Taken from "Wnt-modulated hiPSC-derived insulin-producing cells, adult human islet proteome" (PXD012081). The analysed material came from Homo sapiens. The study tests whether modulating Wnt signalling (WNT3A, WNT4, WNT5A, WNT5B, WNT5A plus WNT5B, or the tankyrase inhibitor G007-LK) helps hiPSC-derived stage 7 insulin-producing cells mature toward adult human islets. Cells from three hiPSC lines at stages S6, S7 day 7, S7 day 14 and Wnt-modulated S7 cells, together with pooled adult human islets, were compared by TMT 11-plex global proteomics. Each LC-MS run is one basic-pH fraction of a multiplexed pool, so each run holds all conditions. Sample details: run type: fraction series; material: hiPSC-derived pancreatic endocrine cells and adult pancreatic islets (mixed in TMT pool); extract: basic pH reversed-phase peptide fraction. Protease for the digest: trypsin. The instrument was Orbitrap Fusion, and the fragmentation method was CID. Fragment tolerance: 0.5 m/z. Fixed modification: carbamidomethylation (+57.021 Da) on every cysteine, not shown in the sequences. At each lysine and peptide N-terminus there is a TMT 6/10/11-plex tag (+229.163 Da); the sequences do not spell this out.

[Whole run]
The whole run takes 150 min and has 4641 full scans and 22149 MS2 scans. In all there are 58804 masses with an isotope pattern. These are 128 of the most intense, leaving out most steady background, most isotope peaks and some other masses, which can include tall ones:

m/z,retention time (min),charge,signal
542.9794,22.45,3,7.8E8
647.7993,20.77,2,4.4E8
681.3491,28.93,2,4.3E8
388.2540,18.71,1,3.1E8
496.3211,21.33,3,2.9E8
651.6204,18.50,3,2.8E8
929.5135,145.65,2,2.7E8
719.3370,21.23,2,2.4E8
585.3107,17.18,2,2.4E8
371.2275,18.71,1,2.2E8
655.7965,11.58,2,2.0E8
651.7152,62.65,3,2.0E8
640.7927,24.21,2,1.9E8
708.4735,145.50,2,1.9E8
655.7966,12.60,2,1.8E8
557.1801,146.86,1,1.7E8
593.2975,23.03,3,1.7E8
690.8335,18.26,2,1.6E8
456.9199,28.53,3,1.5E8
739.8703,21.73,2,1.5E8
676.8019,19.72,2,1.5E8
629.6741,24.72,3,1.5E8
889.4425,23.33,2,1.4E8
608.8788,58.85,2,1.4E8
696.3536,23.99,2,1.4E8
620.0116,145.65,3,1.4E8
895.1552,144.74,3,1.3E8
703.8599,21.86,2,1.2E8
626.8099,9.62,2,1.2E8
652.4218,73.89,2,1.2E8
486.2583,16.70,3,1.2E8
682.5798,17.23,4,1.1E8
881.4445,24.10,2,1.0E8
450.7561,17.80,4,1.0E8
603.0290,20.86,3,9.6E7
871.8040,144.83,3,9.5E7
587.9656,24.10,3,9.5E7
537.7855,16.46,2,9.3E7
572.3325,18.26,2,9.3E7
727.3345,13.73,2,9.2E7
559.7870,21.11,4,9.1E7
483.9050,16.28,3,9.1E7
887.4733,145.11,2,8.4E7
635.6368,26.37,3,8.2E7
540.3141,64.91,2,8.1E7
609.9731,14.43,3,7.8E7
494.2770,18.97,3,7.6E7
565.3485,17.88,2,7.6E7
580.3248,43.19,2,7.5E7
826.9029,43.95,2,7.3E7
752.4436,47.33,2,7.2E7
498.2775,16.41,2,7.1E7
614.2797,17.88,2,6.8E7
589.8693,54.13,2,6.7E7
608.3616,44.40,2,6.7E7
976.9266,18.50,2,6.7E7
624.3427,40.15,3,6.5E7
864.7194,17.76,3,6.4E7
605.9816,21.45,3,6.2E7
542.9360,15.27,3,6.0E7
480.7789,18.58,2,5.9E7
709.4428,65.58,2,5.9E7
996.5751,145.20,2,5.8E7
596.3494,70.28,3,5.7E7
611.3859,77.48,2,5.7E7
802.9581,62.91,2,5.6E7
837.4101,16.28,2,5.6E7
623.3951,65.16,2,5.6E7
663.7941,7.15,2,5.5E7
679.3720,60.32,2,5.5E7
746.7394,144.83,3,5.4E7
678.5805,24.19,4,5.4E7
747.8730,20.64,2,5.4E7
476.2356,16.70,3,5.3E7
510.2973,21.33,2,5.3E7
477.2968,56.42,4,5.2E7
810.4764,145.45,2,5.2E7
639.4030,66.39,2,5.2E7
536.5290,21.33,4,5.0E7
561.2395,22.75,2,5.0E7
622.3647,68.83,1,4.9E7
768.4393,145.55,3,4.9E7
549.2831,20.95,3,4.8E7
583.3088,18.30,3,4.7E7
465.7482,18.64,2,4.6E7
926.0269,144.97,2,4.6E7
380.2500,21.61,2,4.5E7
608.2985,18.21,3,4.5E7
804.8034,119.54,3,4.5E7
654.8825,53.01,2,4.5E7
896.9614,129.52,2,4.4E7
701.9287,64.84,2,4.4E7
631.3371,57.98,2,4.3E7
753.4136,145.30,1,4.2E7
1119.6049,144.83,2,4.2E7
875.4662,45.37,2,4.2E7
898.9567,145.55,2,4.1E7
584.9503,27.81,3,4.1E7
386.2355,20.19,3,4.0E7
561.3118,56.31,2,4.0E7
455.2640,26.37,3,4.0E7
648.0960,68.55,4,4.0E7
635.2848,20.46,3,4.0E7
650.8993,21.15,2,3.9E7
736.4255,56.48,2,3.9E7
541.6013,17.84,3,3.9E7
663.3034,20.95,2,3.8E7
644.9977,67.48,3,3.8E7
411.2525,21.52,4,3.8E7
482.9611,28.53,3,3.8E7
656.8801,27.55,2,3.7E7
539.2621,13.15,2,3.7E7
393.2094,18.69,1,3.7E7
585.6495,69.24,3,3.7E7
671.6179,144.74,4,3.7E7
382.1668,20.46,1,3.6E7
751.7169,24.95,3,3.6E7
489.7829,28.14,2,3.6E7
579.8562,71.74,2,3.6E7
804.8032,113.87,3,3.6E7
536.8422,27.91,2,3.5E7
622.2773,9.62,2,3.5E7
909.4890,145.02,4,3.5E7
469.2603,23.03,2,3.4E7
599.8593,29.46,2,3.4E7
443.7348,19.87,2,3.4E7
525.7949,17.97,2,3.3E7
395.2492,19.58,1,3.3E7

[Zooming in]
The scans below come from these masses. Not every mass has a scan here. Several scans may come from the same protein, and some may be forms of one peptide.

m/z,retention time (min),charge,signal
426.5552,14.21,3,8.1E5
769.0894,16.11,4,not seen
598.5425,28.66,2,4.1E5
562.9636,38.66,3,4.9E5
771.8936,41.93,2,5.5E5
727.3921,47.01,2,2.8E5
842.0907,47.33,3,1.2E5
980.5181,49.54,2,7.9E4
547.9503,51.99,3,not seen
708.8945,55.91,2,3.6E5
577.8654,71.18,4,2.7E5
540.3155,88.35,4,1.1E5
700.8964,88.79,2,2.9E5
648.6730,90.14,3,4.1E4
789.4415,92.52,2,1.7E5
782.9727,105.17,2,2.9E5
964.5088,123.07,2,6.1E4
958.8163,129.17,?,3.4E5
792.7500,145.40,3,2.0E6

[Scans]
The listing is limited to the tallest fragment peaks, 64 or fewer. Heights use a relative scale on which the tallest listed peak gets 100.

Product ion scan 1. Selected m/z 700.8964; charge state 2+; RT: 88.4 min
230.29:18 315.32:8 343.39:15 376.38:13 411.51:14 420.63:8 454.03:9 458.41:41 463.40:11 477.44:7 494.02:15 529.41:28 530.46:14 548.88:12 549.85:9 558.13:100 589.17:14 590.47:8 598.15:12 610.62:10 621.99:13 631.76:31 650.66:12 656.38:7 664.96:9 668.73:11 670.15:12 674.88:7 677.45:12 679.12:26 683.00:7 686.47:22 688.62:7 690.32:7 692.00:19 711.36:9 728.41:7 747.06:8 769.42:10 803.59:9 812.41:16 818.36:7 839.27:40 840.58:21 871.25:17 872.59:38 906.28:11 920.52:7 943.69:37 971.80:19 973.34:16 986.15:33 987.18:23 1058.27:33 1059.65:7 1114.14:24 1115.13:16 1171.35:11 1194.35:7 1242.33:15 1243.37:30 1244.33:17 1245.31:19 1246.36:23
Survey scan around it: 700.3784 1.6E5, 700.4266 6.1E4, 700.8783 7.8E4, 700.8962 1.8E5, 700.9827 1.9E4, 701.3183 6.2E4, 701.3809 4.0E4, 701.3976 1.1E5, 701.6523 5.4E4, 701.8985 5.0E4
Fragment matches: 376.38: y1, 463.40: y2, 610.62: y3, 711.36: y4, 812.41: y5, 943.69: y6, 1058.27: y7, 343.39: b1, 458.41: b2, 589.17: b3, 690.32: b4, 920.52: b6-18, 315.32: a1, 692.00: p-18^2+
Peptide call: IDMTTFSK (confident)

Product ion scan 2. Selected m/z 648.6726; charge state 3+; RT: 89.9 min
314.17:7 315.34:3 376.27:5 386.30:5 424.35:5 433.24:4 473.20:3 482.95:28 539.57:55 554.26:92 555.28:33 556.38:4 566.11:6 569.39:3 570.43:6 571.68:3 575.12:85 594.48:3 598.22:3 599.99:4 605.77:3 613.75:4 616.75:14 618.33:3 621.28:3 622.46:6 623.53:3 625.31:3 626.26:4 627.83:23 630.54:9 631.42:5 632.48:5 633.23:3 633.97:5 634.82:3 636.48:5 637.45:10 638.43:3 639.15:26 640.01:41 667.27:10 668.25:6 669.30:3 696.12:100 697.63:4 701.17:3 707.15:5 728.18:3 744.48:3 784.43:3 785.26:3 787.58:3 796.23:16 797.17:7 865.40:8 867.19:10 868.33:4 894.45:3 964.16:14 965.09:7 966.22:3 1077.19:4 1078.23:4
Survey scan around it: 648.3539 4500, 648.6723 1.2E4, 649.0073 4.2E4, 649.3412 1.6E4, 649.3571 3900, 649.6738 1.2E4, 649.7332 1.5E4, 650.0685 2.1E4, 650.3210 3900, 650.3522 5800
Fragment matches: 554.26: y6, 667.27: y7, 796.23: y8, 867.19: y9, 707.15: b4, 865.40: b6, 964.16: b7, 539.57: b8^2+, 575.12: b9^2+, 639.15: b10^2+, 696.12: b11^2+, 555.28: y6 isotope, 797.17: y8 isotope, 868.33: y9 isotope, 965.09: b7 isotope
Peptide call: NM(ox)DTSAVLAEIPAGPGR (confident)

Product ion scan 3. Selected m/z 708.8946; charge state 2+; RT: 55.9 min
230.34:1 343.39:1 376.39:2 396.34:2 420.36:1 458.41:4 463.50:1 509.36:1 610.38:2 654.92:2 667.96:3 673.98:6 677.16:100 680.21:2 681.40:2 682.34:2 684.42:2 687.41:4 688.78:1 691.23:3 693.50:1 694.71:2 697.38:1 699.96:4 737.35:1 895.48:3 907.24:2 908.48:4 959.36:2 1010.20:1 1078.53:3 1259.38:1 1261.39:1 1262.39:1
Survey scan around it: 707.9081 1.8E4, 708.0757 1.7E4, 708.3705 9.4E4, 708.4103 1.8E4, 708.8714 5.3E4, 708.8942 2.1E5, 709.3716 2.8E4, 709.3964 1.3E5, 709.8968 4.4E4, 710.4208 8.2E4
Fragment matches: 959.36: y6, 458.41: b2, 699.96: p-18^2+
Peptide call: IDM(ox)TTFSK (fairly confident)

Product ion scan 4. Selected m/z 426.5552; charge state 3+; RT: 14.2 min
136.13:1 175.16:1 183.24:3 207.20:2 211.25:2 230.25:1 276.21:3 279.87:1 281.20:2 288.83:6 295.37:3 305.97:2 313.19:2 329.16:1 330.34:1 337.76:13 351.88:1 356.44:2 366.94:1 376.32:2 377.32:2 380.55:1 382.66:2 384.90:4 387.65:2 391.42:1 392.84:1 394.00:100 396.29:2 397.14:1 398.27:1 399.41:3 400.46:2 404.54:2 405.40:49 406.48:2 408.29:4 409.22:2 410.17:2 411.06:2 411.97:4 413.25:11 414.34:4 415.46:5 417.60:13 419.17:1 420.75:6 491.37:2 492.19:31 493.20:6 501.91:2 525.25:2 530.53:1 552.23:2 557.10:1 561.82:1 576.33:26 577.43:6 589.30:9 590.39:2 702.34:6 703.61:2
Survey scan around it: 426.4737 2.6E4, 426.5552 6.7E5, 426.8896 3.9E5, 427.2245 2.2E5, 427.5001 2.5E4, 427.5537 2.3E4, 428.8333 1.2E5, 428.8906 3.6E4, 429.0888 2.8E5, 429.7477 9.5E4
Fragment matches: 276.21: y2, 413.25: y3, 576.33: y4, 288.83: y4^2+, 394.00: y6^2+, 492.19: b2, 589.30: b3, 702.34: b4, 501.91: b6^2+, 552.23: b7^2+, 414.34: y3 isotope, 493.20: b2 isotope, 577.43: y4 isotope, 590.39: b3 isotope
Peptide call: M(ox)DPIYHTR (confident)

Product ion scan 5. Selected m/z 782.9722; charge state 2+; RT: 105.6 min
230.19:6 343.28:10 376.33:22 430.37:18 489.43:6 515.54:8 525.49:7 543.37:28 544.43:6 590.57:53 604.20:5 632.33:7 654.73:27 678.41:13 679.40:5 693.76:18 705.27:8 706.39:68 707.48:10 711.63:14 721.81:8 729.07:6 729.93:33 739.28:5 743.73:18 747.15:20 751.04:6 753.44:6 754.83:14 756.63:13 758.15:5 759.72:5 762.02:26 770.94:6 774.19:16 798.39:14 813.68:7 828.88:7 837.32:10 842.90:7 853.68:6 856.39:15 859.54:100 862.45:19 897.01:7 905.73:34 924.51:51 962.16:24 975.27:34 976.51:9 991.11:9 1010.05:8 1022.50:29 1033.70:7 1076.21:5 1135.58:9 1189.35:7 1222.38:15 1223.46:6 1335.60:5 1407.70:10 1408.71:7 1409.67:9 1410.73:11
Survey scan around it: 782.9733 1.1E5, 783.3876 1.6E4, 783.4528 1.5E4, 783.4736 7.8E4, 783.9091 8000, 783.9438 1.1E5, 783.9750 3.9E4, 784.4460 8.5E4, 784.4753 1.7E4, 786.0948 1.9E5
Fragment matches: 376.33: y1, 489.43: y2, 590.57: y3, 705.27: y4, 859.54: y6, 1022.50: y7, 1135.58: y8, 343.28: b1, 543.37: b3, 706.39: b4, 975.27: b7, 525.49: b3-18, 515.54: a3, 678.41: a4, 430.37: b2 or y6^2+, 774.19: p-18^2+, 544.43: b3 isotope, 707.48: b4 isotope
Peptide call: LSLYPGDTIK (confident)

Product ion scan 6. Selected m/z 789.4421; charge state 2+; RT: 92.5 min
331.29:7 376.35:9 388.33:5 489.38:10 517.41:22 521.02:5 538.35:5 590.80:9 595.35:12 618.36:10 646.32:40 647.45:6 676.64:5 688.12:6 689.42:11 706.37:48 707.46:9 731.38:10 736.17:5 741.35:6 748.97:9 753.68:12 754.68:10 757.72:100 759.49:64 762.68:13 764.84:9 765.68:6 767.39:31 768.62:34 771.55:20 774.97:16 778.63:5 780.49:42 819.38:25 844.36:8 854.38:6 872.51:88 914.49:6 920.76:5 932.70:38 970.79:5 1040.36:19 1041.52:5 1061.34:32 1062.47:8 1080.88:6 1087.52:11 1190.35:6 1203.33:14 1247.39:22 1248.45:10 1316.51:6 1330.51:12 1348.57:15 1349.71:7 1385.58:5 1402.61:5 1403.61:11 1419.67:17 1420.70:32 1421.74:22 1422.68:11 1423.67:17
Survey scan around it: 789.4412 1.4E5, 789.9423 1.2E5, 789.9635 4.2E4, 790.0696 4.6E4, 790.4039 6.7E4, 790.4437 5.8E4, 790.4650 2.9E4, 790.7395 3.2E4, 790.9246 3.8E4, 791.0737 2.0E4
Fragment matches: 538.35: y4, 706.37: y6, 819.38: y7, 932.70: y8, 1061.34: y9, 331.29: b1, 388.33: b2, 517.41: b3, 646.32: b4, 759.49: b5, 872.51: b6, 1040.36: b8, 1316.51: b10, 1403.61: b11, 689.42: y6-17, 914.49: y8-18, 741.35: b5-18, 854.38: b6-18, 1385.58: b11-18, 489.38: a3, 618.36: a4, 731.38: a5, 780.49: p-18^2+, 647.45: b4 isotope, 707.46: y6 isotope, 1041.52: b8 isotope, 1062.47: y9 isotope
Peptide call: TGEEILPAYLSR (confident)

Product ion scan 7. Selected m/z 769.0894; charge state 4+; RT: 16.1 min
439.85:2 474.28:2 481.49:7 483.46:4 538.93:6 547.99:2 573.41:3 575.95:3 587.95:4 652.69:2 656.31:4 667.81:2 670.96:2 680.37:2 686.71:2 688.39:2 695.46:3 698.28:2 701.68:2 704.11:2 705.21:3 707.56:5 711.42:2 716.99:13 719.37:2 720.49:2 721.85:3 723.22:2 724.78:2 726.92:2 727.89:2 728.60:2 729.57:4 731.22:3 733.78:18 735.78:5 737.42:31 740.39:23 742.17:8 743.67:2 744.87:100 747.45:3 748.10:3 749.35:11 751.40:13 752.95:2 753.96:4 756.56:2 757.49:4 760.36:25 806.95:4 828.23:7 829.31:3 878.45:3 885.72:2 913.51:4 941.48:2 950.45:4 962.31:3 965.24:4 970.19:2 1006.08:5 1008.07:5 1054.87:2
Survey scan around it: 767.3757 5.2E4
Fragment matches: 656.31: y6, 828.23: y8, 965.24: y9, 950.45: y17^2+, 749.35: b4, 716.99: b9^2+, 962.31: b13^2+, 1054.87: b15^2+, 538.93: b7-98^2+, 667.81: b9-98^2+, 913.51: b13-98^2+, 1006.08: b15-98^2+, 744.87: p-98^4+, 829.31: y8 isotope
Peptide call: LHRIET(ph)DEEESCDNAHGDANQPAR (fairly confident)

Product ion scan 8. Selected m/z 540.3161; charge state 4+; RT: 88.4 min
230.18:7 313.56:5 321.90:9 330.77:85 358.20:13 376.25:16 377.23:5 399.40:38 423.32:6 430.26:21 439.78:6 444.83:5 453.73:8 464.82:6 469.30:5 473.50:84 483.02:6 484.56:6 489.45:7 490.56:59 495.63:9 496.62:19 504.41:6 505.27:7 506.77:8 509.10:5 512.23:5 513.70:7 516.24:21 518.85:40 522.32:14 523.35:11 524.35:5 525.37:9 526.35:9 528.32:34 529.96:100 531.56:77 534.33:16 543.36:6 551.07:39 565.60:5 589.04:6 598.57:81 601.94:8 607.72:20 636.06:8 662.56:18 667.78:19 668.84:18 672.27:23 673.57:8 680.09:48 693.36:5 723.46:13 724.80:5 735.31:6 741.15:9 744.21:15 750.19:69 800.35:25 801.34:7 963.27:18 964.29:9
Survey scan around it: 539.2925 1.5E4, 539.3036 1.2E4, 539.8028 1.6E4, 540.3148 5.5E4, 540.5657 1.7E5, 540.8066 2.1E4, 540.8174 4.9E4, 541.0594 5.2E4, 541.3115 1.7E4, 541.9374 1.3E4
Fragment matches: 330.77: y3^2+, 444.83: y5^2+, 529.96: y7^2+, 598.57: y8^2+, 399.40: y8^3+, 680.09: y9^2+, 453.73: y9^3+, 744.21: y10^2+, 430.26: b2, 543.36: b3, 672.27: b4, 800.35: b5, 963.27: b6, 551.07: b7^2+, 607.72: b8^2+, 750.19: b11^2+, 525.37: b3-18, 801.34: b5 isotope, 964.29: b6 isotope
Peptide call: SLLEQYHLGLDQKR (confident)

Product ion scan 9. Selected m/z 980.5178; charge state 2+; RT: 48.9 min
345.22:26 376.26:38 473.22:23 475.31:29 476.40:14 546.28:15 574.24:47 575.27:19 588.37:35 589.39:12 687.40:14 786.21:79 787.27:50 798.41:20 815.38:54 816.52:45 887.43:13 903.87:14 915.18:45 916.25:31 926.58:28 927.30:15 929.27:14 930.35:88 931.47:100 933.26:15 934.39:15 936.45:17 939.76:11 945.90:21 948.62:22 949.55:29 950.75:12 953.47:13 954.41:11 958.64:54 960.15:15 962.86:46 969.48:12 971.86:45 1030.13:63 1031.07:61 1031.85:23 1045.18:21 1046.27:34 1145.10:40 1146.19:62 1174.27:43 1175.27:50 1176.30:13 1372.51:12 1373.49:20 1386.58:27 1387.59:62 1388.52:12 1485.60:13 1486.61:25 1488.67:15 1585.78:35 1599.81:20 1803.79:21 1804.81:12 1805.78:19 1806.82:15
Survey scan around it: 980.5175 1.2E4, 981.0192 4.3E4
Fragment matches: 376.26: y1, 475.31: y2, 588.37: y3, 687.40: y4, 815.38: y5, 930.35: y6, 1174.27: y8, 1386.58: y10, 345.22: b1, 473.22: b2, 574.24: b3, 786.21: b5, 915.18: b6, 1030.13: b7, 1145.10: b8, 1372.51: b10, 1485.60: b11, 798.41: y5-17, 546.28: a3, 575.27: b3 isotope, 589.39: y3 isotope, 787.27: b5 isotope, 916.25: b6 isotope
Peptide call: DQTPDEN(deam)DQVIVK (confident)

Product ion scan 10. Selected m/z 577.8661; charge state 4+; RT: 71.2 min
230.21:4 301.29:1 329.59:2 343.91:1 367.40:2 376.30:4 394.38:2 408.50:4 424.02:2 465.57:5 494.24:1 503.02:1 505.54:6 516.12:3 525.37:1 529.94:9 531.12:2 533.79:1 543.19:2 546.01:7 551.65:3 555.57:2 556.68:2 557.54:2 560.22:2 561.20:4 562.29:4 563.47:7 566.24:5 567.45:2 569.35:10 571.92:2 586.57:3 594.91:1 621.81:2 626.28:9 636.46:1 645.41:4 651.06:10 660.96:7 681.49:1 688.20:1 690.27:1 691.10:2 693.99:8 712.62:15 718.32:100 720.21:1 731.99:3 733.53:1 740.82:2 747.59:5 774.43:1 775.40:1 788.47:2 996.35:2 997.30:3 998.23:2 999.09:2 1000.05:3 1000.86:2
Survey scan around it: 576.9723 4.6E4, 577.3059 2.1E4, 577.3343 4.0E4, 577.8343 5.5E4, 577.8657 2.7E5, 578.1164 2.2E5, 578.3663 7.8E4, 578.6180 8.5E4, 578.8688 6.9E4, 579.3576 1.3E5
Fragment matches: 376.30: y1, 505.54: y4^2+, 569.35: y5^2+, 626.28: y6^2+, 747.59: y8^2+, 408.50: b3^2+, 529.94: b5^2+, 586.57: b6^2+, 731.99: b8^2+
Peptide call: VKENELQYLKK (confident)

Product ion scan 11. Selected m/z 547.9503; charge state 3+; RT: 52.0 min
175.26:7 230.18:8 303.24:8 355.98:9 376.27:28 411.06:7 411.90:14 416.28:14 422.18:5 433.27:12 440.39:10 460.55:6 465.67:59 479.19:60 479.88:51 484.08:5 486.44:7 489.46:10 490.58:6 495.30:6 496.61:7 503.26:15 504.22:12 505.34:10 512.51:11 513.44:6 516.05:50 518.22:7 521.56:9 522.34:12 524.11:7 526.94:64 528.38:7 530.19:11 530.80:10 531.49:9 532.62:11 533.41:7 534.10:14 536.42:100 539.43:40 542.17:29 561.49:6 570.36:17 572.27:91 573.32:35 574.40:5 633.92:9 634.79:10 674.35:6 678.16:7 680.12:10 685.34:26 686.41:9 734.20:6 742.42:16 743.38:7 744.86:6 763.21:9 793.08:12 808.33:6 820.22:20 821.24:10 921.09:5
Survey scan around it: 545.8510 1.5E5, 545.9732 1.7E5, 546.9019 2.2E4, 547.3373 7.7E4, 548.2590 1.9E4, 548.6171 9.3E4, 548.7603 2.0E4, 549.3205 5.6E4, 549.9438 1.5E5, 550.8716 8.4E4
Fragment matches: 572.27: y4, 685.34: y5, 411.90: y6^2+, 440.39: y7^2+, 570.36: y9^2+, 416.28: b2, 503.26: b3, 479.19: b7^2+, 526.94: b8-18^2+, 542.17: p-18^3+, 573.32: y4 isotope, 686.41: y5 isotope
Peptide call: EGSPYGHLPNWR (confident)

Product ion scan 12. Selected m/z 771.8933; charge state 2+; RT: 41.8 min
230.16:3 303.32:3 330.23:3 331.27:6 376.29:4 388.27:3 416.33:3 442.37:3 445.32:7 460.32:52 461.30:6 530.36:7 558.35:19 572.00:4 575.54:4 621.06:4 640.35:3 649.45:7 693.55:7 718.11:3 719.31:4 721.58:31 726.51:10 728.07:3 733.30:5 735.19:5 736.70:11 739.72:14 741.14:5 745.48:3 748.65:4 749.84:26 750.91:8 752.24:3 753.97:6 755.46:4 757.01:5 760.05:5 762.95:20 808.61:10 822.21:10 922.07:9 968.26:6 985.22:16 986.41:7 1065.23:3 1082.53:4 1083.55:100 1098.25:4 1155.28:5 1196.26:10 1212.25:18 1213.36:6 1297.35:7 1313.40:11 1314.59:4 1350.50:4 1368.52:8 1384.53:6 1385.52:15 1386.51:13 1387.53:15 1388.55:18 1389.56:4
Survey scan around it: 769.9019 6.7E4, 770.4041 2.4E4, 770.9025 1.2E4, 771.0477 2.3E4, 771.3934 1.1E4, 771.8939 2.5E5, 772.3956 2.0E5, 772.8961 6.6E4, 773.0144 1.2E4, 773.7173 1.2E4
Fragment matches: 460.32: y4, 822.21: y7, 985.22: y8, 331.27: b1, 388.27: b2, 445.32: b3, 558.35: b4, 721.58: b5, 808.61: b6, 1083.55: b8, 1368.52: b11, 330.23: y3-17, 442.37: y4-18, 303.32: a1, 530.36: a4, 693.55: a5, 762.95: p-18^2+, 461.30: y4 isotope, 986.41: y8 isotope
Peptide call: TGGLYSCDITAR (confident)

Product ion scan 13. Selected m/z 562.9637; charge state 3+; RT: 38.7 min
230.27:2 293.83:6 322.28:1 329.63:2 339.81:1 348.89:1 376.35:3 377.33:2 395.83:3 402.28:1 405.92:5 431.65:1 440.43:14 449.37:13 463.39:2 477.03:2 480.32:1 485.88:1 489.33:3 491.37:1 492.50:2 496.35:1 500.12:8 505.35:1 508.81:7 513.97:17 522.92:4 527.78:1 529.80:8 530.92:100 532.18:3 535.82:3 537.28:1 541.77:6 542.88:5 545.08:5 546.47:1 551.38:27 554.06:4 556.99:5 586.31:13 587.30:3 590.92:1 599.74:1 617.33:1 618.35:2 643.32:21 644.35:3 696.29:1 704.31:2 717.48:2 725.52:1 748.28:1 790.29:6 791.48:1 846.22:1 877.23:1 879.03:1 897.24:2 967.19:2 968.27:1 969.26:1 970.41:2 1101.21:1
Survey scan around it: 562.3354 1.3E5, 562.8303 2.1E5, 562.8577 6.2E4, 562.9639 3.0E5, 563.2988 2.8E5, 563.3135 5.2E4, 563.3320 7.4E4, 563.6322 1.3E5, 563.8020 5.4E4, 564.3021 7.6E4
Fragment matches: 489.33: y5, 586.31: y6, 293.83: y6^2+, 790.29: y8, 395.83: y8^2+, 405.92: b5^2+, 449.37: b6^2+, 522.92: b7^2+, 551.38: b8^2+, 440.43: b6-18^2+, 513.97: b7-18^2+, 643.32: y7 or b10^2+, 556.99: p-18^3+, 587.30: y6 isotope, 791.48: y8 isotope
Peptide call: HISENSFGPSGGLR (confident)

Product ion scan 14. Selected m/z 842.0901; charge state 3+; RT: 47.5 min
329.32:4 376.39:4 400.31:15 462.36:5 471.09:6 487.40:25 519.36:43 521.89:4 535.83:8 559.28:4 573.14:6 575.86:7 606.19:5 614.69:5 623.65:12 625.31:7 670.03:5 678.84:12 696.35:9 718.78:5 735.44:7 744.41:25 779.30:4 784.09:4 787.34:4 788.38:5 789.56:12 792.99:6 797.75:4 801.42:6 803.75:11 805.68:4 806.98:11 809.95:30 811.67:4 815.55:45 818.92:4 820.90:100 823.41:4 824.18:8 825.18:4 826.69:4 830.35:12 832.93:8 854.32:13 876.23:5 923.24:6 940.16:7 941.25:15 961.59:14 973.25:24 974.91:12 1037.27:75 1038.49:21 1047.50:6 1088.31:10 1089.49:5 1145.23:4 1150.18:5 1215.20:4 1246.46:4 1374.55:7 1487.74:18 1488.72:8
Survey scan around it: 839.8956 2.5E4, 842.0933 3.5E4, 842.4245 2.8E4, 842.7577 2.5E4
Fragment matches: 559.28: y4, 696.35: y5, 940.16: y7, 1037.27: y8, 519.36: y8^2+, 575.86: y9^2+, 718.78: y12^2+, 329.32: b1, 400.31: b2, 625.31: b4, 854.32: b6, 941.25: b7, 1088.31: b8, 1246.46: b10, 623.65: b10^2+, 1374.55: b11, 1487.74: b12, 744.41: b12^2+, 1047.50: b17^2+, 614.69: b10-18^2+, 678.84: b11-18^2+, 735.44: b12-18^2+, 832.93: b14-18^2+ or b14-17^2+, 974.91: b16-17^2+ or b16-18^2+, 1089.49: b8 isotope, 1488.72: b12 isotope
Peptide call: VAPQNDSFGTQLPPM(ox)HQQQR (confident)

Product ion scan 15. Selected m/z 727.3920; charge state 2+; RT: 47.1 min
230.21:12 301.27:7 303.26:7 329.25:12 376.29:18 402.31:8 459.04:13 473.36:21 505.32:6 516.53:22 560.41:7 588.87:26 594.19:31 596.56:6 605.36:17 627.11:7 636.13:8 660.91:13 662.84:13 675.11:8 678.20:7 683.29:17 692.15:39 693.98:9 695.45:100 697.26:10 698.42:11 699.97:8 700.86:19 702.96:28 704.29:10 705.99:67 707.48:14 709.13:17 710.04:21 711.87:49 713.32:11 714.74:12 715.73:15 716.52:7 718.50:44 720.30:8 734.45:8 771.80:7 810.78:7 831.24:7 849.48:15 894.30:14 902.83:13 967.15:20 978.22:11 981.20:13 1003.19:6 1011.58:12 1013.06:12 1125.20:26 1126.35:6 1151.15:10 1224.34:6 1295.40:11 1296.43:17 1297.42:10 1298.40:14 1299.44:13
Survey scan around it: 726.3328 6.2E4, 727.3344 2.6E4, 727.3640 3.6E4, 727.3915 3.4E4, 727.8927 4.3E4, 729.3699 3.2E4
Fragment matches: 376.29: y1, 473.36: y2, 560.41: y3, 720.30: y4, 849.48: y5, 329.25: b1, 605.36: b3, 734.45: b4, 894.30: b5, 301.27: a1, 718.50: p-18^2+
Peptide call: VFEECSPK (confident)

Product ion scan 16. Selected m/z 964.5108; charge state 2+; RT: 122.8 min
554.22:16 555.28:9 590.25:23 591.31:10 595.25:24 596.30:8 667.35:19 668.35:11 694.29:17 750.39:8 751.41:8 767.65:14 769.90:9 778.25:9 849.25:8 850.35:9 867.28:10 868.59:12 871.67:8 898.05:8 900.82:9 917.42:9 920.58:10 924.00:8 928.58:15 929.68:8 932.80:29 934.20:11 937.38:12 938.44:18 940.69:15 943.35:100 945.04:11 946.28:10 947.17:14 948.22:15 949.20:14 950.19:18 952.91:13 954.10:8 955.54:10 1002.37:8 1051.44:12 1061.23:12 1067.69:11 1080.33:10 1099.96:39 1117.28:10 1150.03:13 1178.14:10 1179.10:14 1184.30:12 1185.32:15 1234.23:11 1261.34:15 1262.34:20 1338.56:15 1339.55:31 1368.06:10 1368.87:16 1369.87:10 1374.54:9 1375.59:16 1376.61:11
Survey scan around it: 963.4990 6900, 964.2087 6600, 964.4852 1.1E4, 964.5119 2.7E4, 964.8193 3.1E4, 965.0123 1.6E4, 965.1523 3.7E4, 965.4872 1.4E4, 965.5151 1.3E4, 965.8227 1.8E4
Against scan 2, this peptide measures about 15.99 Da lighter. Recurring here: that scan's y6, y7 and y9. Shifted by that mass: scan 2's b6 to 849.25, b7 to 948.22.
Fragment matches: 554.22: y6, 667.35: y7, 867.28: y9, 1338.56: y14, 590.25: b3, 778.25: b5, 849.25: b6, 948.22: b7, 1261.34: b10, 1374.54: b11, 850.35: y9-17, 750.39: a5, 955.54: p-18^2+, 591.31: b3 isotope
Peptide call: NMDTSAVLAEIPAGPGR (fairly confident)

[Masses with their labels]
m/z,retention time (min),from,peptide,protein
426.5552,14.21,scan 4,M(ox)DPIYHTR,PTPN13
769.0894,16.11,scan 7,LHRIET(ph)DEEESCDNAHGDANQPAR,RSF1
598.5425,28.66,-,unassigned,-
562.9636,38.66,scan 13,HISENSFGPSGGLR,PTPN13
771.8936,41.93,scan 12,TGGLYSCDITAR,ITGA6
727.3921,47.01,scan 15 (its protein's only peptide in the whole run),VFEECSPK,FAM117B (rests on one peptide)
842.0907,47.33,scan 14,VAPQNDSFGTQLPPM(ox)HQQQR,a variant or close relative of FUBP1
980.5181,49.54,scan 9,DQTPDEN(deam)DQVIVK,IGF2BP1
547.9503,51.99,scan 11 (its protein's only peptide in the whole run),EGSPYGHLPNWR,PI4KB (rests on one peptide)
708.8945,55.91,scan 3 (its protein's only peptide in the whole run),IDM(ox)TTFSK,DLK1 (rests on one peptide)
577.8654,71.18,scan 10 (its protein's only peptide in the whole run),VKENELQYLKK,TRIOBP (rests on one peptide)
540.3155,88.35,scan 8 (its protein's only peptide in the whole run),SLLEQYHLGLDQKR,GUSB (rests on one peptide)
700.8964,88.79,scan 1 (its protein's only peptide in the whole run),IDMTTFSK,DLK1 (rests on one peptide)
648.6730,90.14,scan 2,NM(ox)DTSAVLAEIPAGPGR,NRBP1
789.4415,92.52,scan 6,TGEEILPAYLSR,RALGAPB
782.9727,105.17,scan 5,LSLYPGDTIK,PTPN13
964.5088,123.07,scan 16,NMDTSAVLAEIPAGPGR,NRBP1
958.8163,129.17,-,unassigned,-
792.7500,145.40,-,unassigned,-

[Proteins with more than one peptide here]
- Scans 4, 5 and 13: 3 peptides of Tyrosine-protein phosphatase non-receptor type 13 (PTPN13, Q12923). These scans cover residues 359-366, 501-510 and 1227-1240 of its 2485 residues.